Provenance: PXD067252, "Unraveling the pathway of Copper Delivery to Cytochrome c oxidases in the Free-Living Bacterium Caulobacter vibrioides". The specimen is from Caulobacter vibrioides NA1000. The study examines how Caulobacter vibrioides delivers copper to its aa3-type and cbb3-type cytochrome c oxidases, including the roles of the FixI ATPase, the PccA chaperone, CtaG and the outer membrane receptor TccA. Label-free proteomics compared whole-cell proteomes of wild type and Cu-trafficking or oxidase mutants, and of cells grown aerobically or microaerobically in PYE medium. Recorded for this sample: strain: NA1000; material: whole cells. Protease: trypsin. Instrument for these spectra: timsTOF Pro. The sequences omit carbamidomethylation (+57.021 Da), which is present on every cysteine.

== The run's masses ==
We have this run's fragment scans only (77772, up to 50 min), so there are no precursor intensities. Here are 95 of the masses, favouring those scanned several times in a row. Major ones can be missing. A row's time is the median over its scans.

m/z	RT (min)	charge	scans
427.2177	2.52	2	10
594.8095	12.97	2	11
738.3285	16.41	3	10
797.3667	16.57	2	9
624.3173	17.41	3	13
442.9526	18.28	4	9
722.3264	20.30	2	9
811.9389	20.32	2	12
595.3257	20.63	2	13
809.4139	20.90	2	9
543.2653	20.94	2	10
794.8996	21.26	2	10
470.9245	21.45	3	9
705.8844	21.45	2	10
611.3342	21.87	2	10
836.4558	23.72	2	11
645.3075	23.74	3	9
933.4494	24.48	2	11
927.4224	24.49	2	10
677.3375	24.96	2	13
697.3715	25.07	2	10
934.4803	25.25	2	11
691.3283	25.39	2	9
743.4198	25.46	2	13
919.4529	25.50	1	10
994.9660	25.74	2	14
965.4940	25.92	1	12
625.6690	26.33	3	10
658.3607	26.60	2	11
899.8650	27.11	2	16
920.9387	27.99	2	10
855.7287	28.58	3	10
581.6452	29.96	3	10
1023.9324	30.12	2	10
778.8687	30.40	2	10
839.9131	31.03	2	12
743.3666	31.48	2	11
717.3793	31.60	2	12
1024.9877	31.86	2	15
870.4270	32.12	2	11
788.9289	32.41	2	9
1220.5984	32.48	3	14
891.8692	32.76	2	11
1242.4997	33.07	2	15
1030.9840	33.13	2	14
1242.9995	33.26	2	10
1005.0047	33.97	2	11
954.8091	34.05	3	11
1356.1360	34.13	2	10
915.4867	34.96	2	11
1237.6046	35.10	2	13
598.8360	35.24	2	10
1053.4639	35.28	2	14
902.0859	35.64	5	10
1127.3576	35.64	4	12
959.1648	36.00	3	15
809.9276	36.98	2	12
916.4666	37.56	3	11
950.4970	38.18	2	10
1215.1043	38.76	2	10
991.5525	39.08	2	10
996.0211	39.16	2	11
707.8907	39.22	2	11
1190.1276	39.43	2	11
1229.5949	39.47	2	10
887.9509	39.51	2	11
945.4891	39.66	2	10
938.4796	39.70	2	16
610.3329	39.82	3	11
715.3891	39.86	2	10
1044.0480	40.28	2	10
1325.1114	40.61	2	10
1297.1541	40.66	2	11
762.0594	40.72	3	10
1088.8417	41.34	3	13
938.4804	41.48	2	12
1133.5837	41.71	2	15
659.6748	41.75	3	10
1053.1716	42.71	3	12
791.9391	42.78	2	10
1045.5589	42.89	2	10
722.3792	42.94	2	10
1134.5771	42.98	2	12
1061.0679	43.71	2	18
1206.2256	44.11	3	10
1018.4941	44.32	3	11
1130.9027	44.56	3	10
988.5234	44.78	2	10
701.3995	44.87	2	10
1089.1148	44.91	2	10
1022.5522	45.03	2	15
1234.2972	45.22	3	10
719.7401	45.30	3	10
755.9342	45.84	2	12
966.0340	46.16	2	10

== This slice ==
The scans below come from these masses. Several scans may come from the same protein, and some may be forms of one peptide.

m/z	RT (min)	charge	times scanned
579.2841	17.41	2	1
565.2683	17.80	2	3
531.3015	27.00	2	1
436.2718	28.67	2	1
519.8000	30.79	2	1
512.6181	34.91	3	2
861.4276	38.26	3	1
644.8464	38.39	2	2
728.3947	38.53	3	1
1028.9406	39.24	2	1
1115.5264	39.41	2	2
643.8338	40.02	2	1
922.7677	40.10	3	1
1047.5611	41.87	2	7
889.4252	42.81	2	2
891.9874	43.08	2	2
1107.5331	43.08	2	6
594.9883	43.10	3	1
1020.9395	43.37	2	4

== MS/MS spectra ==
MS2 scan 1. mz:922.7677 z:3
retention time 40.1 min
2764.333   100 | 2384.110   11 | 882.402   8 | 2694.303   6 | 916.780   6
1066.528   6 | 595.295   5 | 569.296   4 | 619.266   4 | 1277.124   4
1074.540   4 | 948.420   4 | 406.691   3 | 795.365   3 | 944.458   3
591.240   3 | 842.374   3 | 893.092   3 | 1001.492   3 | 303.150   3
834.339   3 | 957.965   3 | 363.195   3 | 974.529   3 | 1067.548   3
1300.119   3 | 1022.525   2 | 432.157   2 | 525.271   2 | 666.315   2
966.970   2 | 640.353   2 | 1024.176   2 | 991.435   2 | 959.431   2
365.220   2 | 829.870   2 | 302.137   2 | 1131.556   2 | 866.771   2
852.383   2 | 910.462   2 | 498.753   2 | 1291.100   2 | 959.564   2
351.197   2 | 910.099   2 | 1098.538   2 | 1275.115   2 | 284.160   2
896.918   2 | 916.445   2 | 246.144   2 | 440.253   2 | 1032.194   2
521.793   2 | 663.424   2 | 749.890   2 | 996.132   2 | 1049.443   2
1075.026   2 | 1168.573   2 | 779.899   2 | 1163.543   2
Labelled peaks: 363.20: y3 | 595.30: y5 | 666.32: y6 | 795.37: y7 | 1275.12: y23^2 | 432.16: b4 | 882.40: b8 | 1066.53: b10 | 842.37: y15-17^2
Leading candidate: GCDVILSHIAPTNYDDLSEAMTTSR (highly likely)
Protein: CelR-family transcriptional regulator (CCNA_02367, A0A0H3CA99)

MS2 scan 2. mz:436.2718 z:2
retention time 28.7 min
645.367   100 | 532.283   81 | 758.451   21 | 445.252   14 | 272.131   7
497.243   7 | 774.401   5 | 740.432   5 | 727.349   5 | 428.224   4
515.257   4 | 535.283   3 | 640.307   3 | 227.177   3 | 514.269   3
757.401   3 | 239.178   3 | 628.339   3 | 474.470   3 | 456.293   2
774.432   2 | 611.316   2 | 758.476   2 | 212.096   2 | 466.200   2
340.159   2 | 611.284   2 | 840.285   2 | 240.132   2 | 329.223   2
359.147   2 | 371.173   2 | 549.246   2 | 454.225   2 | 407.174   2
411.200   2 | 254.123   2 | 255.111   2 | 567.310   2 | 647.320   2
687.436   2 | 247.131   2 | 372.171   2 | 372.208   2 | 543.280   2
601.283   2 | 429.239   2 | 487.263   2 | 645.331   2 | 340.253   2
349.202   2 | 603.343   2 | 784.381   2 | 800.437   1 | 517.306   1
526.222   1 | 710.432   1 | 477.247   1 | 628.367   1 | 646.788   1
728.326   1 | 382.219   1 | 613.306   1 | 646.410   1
Labelled peaks: 445.25: y4 | 532.28: y5 | 645.37: y6 | 758.45: y7 | 227.18: b2 | 428.22: y4-17 | 514.27: y5-18 | 515.26: y5-17 | 628.34: y6-17
Leading candidate: LLISGVNR (almost certain)
Protein: YdcF-like family protein (CCNA_02301, A0A0H3C9H1)

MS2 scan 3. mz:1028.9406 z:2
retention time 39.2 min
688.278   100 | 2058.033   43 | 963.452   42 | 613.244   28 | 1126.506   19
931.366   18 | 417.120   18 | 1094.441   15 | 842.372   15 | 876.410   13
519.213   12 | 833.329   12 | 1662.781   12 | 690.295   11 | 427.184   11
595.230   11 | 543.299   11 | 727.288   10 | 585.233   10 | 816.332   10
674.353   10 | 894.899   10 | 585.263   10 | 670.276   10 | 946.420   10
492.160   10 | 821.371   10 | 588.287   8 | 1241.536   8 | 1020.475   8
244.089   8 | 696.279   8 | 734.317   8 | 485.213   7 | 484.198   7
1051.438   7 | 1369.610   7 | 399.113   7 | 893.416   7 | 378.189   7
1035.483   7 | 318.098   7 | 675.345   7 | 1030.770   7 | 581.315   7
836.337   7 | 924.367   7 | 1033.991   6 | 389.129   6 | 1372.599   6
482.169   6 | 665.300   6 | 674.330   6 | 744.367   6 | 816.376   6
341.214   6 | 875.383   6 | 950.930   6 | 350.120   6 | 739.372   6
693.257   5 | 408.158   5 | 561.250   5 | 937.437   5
Labelled peaks: 492.16: y5 | 688.28: y7 | 816.33: y8 | 931.37: y9 | 1094.44: y10 | 341.21: b3 | 543.30: b5 | 674.33: b6 | 821.37: b7 | 963.45: b9 | 1126.51: b10 | 1241.54: b11 | 1369.61: b12 | 244.09: y3-18 | 670.28: y7-18 | 875.38: b8-17 | 946.42: b9-17 | 350.12: int(AMM[Oxidation]) | 427.18: int(PVDD) | 613.24: int(PVDDGE)
Leading candidate: ILNMAMM[Oxidation]AAYDQPVDDGEG (highly likely); alternatively ILNMAM[Oxidation]MAAYDQPVDDGEG (less likely)
Protein: NADP-dependent malic enzyme (CCNA_03663, A0A0H3CFK2)

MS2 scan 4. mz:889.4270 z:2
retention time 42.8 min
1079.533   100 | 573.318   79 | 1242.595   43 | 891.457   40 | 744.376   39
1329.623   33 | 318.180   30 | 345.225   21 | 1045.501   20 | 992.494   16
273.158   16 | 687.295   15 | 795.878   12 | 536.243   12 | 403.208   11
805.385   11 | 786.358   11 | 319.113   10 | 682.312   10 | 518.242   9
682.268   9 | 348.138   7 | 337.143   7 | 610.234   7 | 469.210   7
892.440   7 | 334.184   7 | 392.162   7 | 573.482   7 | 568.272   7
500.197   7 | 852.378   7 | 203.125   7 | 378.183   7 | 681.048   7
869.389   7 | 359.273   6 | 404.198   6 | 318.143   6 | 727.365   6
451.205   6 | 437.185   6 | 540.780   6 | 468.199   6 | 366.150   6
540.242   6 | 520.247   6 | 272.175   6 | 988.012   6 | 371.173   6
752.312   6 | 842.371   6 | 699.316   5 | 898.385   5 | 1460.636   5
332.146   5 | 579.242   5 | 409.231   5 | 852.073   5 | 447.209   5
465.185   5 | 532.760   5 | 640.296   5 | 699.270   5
Labelled peaks: 345.23: y3 | 573.32: y5 | 744.38: y7 | 891.46: y8 | 992.49: y9 | 1079.53: y10 | 1242.60: y11 | 1329.62: y12 | 318.18: b3 | 699.32: b6 | 786.36: b7 | 727.37: y7-17 | 518.24: b5-18 | 869.39: b8-18 | 348.14: int(FMS-18) | 366.15: int(FMS) | 437.19: int(AFMS)
Leading candidate: VAFMSYSTFGNPMGLR (almost certain)
Protein: NADP-dependent malic enzyme (CCNA_03663, A0A0H3CFK2)

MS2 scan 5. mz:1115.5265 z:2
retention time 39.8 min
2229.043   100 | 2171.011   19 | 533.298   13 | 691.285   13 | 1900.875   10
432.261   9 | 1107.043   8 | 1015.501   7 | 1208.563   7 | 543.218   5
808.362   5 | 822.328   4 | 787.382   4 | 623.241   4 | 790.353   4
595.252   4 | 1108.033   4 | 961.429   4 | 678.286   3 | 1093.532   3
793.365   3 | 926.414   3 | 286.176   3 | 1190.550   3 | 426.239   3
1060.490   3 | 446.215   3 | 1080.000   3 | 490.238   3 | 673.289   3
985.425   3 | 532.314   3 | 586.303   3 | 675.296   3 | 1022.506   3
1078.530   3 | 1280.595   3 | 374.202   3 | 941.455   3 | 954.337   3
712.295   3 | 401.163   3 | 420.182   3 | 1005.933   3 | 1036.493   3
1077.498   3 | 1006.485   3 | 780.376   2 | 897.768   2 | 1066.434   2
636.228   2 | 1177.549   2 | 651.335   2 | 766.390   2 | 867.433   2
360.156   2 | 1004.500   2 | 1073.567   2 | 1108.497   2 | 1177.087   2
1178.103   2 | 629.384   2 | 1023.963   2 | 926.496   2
Labelled peaks: 432.26: y4 | 533.30: y5 | 941.46: y19^2 | 420.18: b4 | 808.36: b8 | 1022.51: b10 | 1208.56: b12 | 1006.49: y20-17^2 | 691.29: b7-18 | 790.35: b8-18 | 1004.50: b10-18 | 1190.55: b12-18
Leading candidate: NSFAASMVTLGEADGM[Oxidation]VTGVTR (highly likely)
Protein: NADP-dependent malic enzyme (CCNA_03663, A0A0H3CFK2)

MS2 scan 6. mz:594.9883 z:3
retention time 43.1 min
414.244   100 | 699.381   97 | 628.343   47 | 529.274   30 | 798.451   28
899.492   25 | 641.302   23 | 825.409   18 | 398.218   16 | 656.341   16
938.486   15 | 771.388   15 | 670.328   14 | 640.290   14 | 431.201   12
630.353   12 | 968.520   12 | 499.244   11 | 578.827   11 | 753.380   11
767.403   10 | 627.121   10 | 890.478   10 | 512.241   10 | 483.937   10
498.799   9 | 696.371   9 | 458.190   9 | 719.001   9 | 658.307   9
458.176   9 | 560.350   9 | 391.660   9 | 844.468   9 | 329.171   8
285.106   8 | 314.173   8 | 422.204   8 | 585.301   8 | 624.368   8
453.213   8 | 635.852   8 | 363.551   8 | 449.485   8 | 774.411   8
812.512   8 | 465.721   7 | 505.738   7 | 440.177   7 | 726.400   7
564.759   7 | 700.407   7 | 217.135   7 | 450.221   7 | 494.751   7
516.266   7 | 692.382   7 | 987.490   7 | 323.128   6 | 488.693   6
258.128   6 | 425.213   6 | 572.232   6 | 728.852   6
Labelled peaks: 414.24: y4 | 529.27: y5 | 628.34: y6 | 699.38: y7 | 798.45: y8 | 899.49: y9 | 658.31: b7 | 771.39: b8 | 640.29: b7-18 | 753.38: b8-18 | 314.17: int(AEI)
Leading candidate: SIAGEAEILTVAVDPAAR (highly likely)
Protein: Ribosomal-protein-S18-alanine acetyltransferase (CCNA_00056, A0A0H3C3N4)

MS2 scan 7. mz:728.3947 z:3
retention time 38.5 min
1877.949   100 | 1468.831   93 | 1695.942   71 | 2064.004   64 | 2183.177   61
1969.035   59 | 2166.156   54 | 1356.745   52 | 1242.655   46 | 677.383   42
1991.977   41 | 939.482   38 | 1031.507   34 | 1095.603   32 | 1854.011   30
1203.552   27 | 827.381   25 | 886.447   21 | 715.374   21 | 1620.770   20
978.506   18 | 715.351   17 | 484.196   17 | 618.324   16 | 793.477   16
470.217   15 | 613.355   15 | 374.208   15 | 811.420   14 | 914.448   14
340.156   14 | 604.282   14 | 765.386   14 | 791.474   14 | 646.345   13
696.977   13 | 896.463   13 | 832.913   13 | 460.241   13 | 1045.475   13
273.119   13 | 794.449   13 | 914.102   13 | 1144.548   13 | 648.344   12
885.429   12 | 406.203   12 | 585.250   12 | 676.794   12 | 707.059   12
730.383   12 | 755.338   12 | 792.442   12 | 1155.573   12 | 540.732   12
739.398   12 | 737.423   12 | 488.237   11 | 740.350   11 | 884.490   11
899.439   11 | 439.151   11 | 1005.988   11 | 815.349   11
Labelled peaks: 677.38: y7 | 1095.60: y11 | 1242.66: y12 | 1468.83: y14 | 1695.94: y16 | 1854.01: y18 | 1969.04: y19 | 488.24: b5 | 715.35: b7 | 470.22: b5-18 | 585.25: b6-17 | 811.42: b8-17 | 460.24: a5 | 707.06: precursor-64^3 | 2183.18: precursor | 273.12: int(SAN) | 374.21: int(LIM[Oxidation])
Leading candidate: LTDSANILIM[Oxidation]PAIHAASISTK (highly likely)
Protein: NADP-dependent malic enzyme (CCNA_03663, A0A0H3CFK2)

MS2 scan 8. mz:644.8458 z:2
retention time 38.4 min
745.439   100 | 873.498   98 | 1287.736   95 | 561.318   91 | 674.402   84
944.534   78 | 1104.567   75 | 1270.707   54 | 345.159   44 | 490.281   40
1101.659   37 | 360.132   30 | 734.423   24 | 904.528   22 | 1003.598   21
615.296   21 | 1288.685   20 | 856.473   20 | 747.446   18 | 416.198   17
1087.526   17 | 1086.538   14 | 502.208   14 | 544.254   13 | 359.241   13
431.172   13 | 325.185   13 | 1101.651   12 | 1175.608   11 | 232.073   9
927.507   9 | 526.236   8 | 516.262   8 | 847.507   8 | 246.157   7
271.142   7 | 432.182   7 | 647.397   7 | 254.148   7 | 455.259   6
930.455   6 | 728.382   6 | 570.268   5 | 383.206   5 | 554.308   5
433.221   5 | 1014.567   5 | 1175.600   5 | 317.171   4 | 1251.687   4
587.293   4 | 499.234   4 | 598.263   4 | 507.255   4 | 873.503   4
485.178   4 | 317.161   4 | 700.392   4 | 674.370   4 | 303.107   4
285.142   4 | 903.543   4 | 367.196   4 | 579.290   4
Labelled peaks: 246.16: y2 | 359.24: y3 | 490.28: y4 | 561.32: y5 | 674.40: y6 | 745.44: y7 | 873.50: y8 | 944.53: y9 | 1104.57: y10 | 1175.60: y11 | 345.16: b3 | 416.20: b4 | 544.25: b5 | 615.30: b6 | 728.38: b7 | 930.46: b9 | 856.47: y8-17 | 927.51: y9-17 | 598.26: b6-17 | 317.16: a3 | 516.26: a5 | 587.29: a6 | 1288.69: precursor | 271.14: int(AQA) | 360.13: int(CAQ) | 431.17: int(ACAQ)
Leading candidate: IACAQALAMLAR (almost certain)
Protein: NADP-dependent malic enzyme (CCNA_03663, A0A0H3CFK2)

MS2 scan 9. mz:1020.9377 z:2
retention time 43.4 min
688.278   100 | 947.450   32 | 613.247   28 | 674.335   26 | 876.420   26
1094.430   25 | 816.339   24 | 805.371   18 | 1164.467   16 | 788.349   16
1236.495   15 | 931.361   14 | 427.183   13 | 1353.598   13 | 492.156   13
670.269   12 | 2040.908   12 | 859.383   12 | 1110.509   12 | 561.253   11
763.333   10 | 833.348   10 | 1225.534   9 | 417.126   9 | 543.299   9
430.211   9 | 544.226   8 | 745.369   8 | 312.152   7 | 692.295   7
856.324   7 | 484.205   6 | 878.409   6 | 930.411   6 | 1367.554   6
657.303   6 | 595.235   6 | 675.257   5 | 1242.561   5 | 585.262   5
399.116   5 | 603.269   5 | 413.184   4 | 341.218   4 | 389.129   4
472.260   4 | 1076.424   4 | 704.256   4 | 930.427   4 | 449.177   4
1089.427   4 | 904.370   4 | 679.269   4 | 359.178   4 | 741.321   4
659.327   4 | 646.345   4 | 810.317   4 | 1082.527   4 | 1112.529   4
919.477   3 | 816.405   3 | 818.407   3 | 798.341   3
Against scan 3, the neutral mass is about 16.01 Da lighter. Recurring here: scan 3's b3, b5, b6, y5, y7, y8, y9 and y10. Shifted by that mass: that scan's b7 to 805.37, b9 to 947.45, b10 to 1110.51, b11 to 1225.53, b12 to 1353.60.
Labelled peaks: 492.16: y5 | 688.28: y7 | 816.34: y8 | 931.36: y9 | 1094.43: y10 | 1236.50: y12 | 1367.55: y13 | 341.22: b3 | 472.26: b4 | 543.30: b5 | 674.34: b6 | 805.37: b7 | 876.42: b8 | 947.45: b9 | 1110.51: b10 | 1225.53: b11 | 1353.60: b12 | 670.27: y7-18 | 798.34: y8-18 | 1076.42: y10-18 | 657.30: b6-17 | 788.35: b7-17 | 859.38: b8-17 | 930.43: b9-17 | 646.35: a6 | 312.15: int(PVD) | 417.13: int(DDGE) | 427.18: int(PVDD) | 430.21: int(LNMA) | 484.21: int(PVDDG) | 613.25: int(PVDDGE)
Leading candidate: ILNMAMMAAYDQPVDDGEG (almost certain)
Protein: NADP-dependent malic enzyme (CCNA_03663, A0A0H3CFK2)

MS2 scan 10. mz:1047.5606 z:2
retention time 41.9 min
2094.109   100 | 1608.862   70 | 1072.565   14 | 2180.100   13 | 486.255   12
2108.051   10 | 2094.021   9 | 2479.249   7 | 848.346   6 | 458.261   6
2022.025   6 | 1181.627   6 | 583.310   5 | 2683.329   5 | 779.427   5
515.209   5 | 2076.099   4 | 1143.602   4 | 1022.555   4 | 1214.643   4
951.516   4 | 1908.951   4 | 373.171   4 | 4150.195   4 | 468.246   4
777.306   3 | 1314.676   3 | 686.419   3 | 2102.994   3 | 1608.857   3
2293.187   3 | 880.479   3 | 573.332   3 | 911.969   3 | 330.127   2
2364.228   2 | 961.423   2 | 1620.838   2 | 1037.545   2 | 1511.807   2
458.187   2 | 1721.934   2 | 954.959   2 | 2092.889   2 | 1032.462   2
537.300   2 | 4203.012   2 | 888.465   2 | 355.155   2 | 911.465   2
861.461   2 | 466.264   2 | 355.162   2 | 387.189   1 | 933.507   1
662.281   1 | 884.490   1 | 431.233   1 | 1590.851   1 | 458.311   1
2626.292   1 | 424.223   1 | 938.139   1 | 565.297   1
Labelled peaks: none
Leading candidate: no reliable match
Seems to contain ions of: TGVDLPPVTAAPSSDLNGLLR, charge 2, m/z 1047.06; its peaks: 373.17: b4 | 458.31: y4 | 486.26: b5 | 583.31: b6 | 779.43: b8 | 880.48: b9 | 951.52: b10 | 1022.56: b11

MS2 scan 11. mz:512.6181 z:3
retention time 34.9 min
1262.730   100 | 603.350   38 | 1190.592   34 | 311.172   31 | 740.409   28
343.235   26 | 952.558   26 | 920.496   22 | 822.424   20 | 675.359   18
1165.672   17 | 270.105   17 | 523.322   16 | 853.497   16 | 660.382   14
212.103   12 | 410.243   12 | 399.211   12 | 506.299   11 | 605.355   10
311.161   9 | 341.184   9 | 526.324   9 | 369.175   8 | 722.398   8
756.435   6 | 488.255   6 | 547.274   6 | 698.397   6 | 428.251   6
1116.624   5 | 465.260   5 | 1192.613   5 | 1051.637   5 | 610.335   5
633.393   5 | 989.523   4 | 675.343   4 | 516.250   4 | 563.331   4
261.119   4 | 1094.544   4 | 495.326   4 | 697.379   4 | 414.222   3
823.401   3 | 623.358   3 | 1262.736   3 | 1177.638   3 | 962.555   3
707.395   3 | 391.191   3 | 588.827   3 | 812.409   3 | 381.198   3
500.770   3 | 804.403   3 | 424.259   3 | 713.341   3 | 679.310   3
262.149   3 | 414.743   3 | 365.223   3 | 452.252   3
Labelled peaks: 343.24: y3 | 506.30: y4 | 603.35: y5 | 740.41: y6 | 853.50: y7 | 952.56: y8 | 1051.64: y9 | 526.32: y9^2 | 1165.67: y10 | 1262.73: y11 | 697.38: y12^2 | 465.26: y12^3 | 623.36: y11-17^2 | 212.10: int(PN) | 311.17: int(PNV) | 410.24: int(PNVV) | 523.32: int(PNVVL) | 660.38: int(PNVVLH)
Leading candidate: AAMPNVVLHPYPVK (almost certain)
Protein: YdcF-like family protein (CCNA_02301, A0A0H3C9H1)

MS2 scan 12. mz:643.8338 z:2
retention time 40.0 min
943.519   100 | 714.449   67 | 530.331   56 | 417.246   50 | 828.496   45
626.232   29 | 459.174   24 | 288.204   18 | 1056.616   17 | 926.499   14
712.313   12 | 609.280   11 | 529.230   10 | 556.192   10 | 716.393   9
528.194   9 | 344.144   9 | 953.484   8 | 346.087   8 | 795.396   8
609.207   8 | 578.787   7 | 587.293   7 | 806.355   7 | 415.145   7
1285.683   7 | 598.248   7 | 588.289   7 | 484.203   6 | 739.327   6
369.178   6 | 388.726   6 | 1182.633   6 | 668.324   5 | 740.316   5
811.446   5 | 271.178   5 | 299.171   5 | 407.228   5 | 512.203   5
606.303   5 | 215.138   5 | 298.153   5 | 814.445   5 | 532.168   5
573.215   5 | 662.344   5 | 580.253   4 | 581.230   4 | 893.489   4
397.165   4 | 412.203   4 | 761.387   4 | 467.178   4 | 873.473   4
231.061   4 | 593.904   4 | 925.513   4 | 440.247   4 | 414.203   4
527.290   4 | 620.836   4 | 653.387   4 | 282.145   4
Labelled peaks: 288.20: y2 | 417.25: y3 | 530.33: y4 | 714.45: y6 | 828.50: y7 | 943.52: y8 | 1056.62: y9 | 231.06: b2 | 344.14: b3 | 459.17: b4 | 573.22: b5 | 271.18: y2-17 | 925.51: y8-18 | 926.50: y8-17 | 556.19: b5-17 | 739.33: b7-18 | 740.32: b7-17 | 299.17: int(NAL)
Leading candidate: DDIDNALIELR (almost certain)
Protein: MerR-family transcriptional regulator (CCNA_00079, A0A0H3C4F7)

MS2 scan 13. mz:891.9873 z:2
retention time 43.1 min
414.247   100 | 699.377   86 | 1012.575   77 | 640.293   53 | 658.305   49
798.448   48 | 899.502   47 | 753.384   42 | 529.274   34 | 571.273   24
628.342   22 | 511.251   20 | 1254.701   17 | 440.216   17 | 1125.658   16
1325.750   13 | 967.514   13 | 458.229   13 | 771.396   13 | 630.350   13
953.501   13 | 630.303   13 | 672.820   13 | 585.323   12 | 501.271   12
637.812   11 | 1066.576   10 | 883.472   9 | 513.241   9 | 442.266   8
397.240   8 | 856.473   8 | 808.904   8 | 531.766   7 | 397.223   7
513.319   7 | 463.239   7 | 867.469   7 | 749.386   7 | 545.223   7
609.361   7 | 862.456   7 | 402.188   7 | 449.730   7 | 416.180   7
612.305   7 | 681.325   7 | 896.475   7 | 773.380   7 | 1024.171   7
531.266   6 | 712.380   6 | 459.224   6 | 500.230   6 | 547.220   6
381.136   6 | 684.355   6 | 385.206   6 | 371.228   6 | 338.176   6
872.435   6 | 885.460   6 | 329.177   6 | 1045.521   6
The same neutral mass as scan 6, at another charge and at about the same time. Recurring here: that scan's b7, b8, y4, y5, y6, y7, y8 and y9.
Labelled peaks: 414.25: y4 | 529.27: y5 | 628.34: y6 | 699.38: y7 | 798.45: y8 | 899.50: y9 | 1012.58: y10 | 1125.66: y11 | 1325.75: y13 | 329.18: b4 | 458.23: b5 | 658.31: b7 | 771.40: b8 | 1254.70: b13 | 397.22: y4-17 | 440.22: b5-18 | 511.25: b6-18 | 640.29: b7-18 | 753.38: b8-18 | 967.51: b10-18 | 1066.58: b11-18 | 883.47: precursor-17^2 | 371.23: int(TVAV) | 385.21: int(VAVD)
Leading candidate: SIAGEAEILTVAVDPAAR (almost certain)
Protein: Ribosomal-protein-S18-alanine acetyltransferase (CCNA_00056, A0A0H3C3N4)

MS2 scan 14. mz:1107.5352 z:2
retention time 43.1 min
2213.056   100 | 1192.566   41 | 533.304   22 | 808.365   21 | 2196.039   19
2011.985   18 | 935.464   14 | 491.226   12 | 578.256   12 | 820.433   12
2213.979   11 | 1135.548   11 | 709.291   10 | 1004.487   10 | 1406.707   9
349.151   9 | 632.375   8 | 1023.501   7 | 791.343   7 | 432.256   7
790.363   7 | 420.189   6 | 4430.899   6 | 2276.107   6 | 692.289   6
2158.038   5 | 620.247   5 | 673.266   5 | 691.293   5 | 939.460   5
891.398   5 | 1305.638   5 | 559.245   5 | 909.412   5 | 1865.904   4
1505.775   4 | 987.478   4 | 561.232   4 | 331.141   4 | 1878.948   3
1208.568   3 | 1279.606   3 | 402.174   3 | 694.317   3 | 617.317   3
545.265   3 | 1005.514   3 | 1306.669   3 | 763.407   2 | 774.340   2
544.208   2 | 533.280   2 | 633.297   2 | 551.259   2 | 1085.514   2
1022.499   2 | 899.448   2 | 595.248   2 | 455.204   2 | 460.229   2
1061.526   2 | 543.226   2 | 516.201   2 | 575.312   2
Compared with scan 5, this peptide measures about 15.98 Da lighter. Recurring here: that scan's b4, b8, b10, b12, y4 and y5.
Labelled peaks: 432.26: y4 | 533.30: y5 | 632.38: y6 | 763.41: y7 | 820.43: y8 | 935.46: y9 | 1135.55: y11 | 1192.57: y12 | 1305.64: y13 | 1406.71: y14 | 1505.78: y15 | 1865.90: y19 | 349.15: b3 | 420.19: b4 | 491.23: b5 | 578.26: b6 | 709.29: b7 | 808.37: b8 | 909.41: b9 | 1022.50: b10 | 1208.57: b12 | 1279.61: b13 | 331.14: b3-18 | 402.17: b4-18 | 561.23: b6-17 | 691.29: b7-18 | 790.36: b8-18 | 791.34: b8-17 | 891.40: b9-18 | 1004.49: b10-18 | 1061.53: b11-18
Leading candidate: NSFAASMVTLGEADGMVTGVTR (almost certain)
Protein: NADP-dependent malic enzyme (CCNA_03663, A0A0H3CFK2)

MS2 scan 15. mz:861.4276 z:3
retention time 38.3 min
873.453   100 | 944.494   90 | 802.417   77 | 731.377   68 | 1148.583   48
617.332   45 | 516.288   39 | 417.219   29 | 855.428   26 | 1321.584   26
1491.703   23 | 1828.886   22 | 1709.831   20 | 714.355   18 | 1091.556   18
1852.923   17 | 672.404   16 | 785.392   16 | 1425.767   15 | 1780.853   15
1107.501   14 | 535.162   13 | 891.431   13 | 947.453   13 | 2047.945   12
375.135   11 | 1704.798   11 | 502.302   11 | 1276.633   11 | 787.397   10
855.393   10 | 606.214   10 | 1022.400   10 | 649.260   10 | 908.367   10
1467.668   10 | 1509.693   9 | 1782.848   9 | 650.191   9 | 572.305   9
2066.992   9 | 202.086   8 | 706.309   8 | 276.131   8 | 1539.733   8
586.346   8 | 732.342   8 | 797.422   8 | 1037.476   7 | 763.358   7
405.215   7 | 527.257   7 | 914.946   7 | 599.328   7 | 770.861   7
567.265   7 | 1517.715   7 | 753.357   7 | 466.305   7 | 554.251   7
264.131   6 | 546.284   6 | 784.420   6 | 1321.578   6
Labelled peaks: 417.22: y4 | 516.29: y5 | 617.33: y6 | 731.38: y7 | 802.42: y8 | 873.45: y9 | 944.49: y10 | 1091.56: y11 | 546.28: y11^2 | 1148.58: y12 | 1037.48: y19^2 | 672.40: b6 | 947.45: b8 | 1107.50: b9 | 554.25: b9^2 | 1321.58: b11 | 1491.70: b13 | 1709.83: b15 | 855.39: b15^2 | 1780.85: b16 | 2066.99: b19 | 599.33: y6-18 | 714.36: y7-17 | 784.42: y8-18 | 785.39: y8-17 | 855.43: precursor-18^3 | 276.13: int(GFA) | 375.14: int(CVD) | 502.30: int(KPIY) | 535.16: int(DCCV) | 649.26: int(PIYDC)
Leading candidate: AVKPIYDCCVDLGFAAANTVGNAR (almost certain)
Protein: YdcF-like family protein (CCNA_02301, A0A0H3C9H1)

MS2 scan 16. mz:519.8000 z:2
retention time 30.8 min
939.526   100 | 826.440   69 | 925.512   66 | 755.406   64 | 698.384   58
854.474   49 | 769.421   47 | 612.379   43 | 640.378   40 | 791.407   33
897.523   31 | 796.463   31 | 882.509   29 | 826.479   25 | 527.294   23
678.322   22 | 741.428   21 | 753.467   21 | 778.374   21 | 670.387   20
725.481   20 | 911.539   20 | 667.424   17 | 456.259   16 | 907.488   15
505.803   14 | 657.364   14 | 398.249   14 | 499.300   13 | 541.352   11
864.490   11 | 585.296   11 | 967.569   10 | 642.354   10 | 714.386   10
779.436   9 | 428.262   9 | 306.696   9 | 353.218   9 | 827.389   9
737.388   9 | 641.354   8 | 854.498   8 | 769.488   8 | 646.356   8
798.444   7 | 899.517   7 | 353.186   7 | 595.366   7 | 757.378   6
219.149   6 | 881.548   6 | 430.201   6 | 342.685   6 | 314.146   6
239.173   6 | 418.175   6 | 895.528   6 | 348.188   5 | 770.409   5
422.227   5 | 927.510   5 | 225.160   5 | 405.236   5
Labelled peaks: 640.38: y5 | 755.41: y6 | 854.47: y7 | 925.51: y8 | 585.30: b5
Leading candidate: LAVDWPIPK (highly likely)
Protein: Polyketide cyclase (B7Z12_05885, A0A258DB81)

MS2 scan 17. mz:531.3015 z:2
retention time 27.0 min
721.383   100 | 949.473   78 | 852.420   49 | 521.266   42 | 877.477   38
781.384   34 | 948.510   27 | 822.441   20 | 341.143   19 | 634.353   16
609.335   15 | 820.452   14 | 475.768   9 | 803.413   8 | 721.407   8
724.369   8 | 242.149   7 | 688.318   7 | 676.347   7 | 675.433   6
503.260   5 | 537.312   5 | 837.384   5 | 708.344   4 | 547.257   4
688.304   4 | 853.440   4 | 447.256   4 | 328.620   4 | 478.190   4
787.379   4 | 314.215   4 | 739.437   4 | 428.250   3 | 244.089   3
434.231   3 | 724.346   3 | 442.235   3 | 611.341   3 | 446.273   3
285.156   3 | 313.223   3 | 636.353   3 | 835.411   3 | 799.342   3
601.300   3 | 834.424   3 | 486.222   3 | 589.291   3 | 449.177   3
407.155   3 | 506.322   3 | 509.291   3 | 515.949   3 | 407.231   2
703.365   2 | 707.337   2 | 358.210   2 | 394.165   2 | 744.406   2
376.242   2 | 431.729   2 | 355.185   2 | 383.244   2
Labelled peaks: 434.23: y4 | 521.27: y5 | 634.35: y6 | 721.38: y7 | 820.45: y8 | 877.48: y9 | 948.51: y10 | 242.15: b3 | 428.25: b5 | 503.26: y5-18 | 703.37: y7-18 | 803.41: y8-17
Leading candidate: LAGVSISTASR (almost certain)
Protein: CelR-family transcriptional regulator (CCNA_02367, A0A0H3CA99)
Probable co-eluting peptide: LPAGDYALSR, charge 2, m/z 531.78; its peaks: 446.27: y4 | 609.34: y5 | 781.38: y7 | 852.42: y8 | 949.47: y9

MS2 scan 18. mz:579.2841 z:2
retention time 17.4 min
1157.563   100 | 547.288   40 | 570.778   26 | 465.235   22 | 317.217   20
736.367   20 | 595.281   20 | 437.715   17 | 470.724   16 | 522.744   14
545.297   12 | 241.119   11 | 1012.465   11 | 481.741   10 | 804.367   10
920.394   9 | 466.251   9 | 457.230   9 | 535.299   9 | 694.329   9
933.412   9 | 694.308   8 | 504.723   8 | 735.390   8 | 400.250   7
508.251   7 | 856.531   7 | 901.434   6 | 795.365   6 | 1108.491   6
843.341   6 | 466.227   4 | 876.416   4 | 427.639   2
Labelled peaks: 317.22: y3 | 535.30: y5 | 465.24: y9^2 | 522.74: y10^2 | 694.31: b7 | 547.29: precursor-64^2 | 570.78: precursor-17^2 | 1157.56: precursor
Leading candidate: LDGHAEAM[Oxidation]LGK (almost certain)
Protein: MerR-family transcriptional regulator (CCNA_00079, A0A0H3C4F7)

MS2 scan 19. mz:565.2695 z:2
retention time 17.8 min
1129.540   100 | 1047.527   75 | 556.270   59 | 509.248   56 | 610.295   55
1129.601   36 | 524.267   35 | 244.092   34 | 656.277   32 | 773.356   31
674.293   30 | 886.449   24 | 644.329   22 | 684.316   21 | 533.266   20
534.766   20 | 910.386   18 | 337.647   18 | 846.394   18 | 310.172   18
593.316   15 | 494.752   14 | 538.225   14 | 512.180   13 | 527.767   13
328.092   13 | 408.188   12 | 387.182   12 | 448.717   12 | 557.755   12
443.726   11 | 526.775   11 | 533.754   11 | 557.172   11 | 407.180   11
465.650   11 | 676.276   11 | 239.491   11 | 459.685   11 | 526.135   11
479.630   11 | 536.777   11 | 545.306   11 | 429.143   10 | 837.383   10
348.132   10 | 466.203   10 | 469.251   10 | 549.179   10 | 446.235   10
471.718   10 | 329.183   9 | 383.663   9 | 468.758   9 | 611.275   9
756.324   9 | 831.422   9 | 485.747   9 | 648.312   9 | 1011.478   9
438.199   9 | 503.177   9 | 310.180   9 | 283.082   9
Labelled peaks: 408.19: y3 | 674.29: y5 | 337.65: y5^2 | 773.36: y6 | 387.18: y6^2 | 886.45: y7 | 443.73: y7^2 | 244.09: b2 | 593.32: b5 | 610.30: y5-64 | 656.28: y5-18 | 756.32: y6-17 | 329.18: a3 | 533.27: precursor-64^2 | 556.27: precursor-18^2
Leading candidate: ENLVHENM[Oxidation]K (almost certain)
Protein: NADP-dependent malic enzyme (CCNA_03663, A0A0H3CFK2)

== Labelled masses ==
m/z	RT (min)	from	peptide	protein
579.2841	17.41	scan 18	LDGHAEAM[Oxidation]LGK	MerR-family transcriptional regulator (A0A0H3C4F7)
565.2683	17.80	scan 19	ENLVHENM[Oxidation]K	NADP-dependent malic enzyme (A0A0H3CFK2)
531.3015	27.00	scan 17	LAGVSISTASR	CelR-family transcriptional regulator (A0A0H3CA99)
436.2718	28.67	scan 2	LLISGVNR	YdcF-like family protein (A0A0H3C9H1)
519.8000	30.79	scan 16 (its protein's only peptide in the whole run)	LAVDWPIPK	Polyketide cyclase (A0A258DB81) (rests on one peptide)
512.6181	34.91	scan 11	AAMPNVVLHPYPVK	YdcF-like family protein (A0A0H3C9H1)
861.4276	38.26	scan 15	AVKPIYDCCVDLGFAAANTVGNAR	YdcF-like family protein (A0A0H3C9H1)
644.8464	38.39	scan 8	IACAQALAMLAR	NADP-dependent malic enzyme (A0A0H3CFK2)
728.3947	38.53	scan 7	LTDSANILIM[Oxidation]PAIHAASISTK	NADP-dependent malic enzyme (A0A0H3CFK2)
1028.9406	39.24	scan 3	ILNMAMM[Oxidation]AAYDQPVDDGEG (site uncertain)	NADP-dependent malic enzyme (A0A0H3CFK2)
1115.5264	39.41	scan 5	NSFAASMVTLGEADGM[Oxidation]VTGVTR	NADP-dependent malic enzyme (A0A0H3CFK2)
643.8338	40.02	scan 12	DDIDNALIELR	MerR-family transcriptional regulator (A0A0H3C4F7)
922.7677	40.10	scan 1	GCDVILSHIAPTNYDDLSEAMTTSR	CelR-family transcriptional regulator (A0A0H3CA99)
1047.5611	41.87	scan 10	unassigned	-
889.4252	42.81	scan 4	VAFMSYSTFGNPMGLR	NADP-dependent malic enzyme (A0A0H3CFK2)
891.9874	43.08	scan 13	SIAGEAEILTVAVDPAAR	Ribosomal-protein-S18-alanine acetyltransferase (A0A0H3C3N4)
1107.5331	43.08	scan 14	NSFAASMVTLGEADGMVTGVTR	NADP-dependent malic enzyme (A0A0H3CFK2)
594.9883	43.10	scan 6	SIAGEAEILTVAVDPAAR	Ribosomal-protein-S18-alanine acetyltransferase (A0A0H3C3N4)
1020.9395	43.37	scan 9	ILNMAMMAAYDQPVDDGEG	NADP-dependent malic enzyme (A0A0H3CFK2)

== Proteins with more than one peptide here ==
- Scans 1 and 17: 2 peptides of CelR-family transcriptional regulator (CCNA_02367, A0A0H3CA99). These scans cover residues 40-50 and 126-150 of its 362 residues.
- Scans 2, 11 and 15: 3 peptides of YdcF-like family protein (CCNA_02301, A0A0H3C9H1). These scans cover residues 66-73, 86-109 and 141-154 of its 205 residues.
- Scans 3, 4, 5, 7, 8, 9, 14 and 19: 6 peptides of NADP-dependent malic enzyme (CCNA_03663, A0A0H3CFK2). These scans cover residues 354-365, 485-493, 545-566, 636-651, 694-714 and 748-766 of its 766 residues.
- Scans 12 and 18: 2 peptides of MerR-family transcriptional regulator (CCNA_00079, A0A0H3C4F7). These scans cover residues 107-117 and 149-159 of its 159 residues.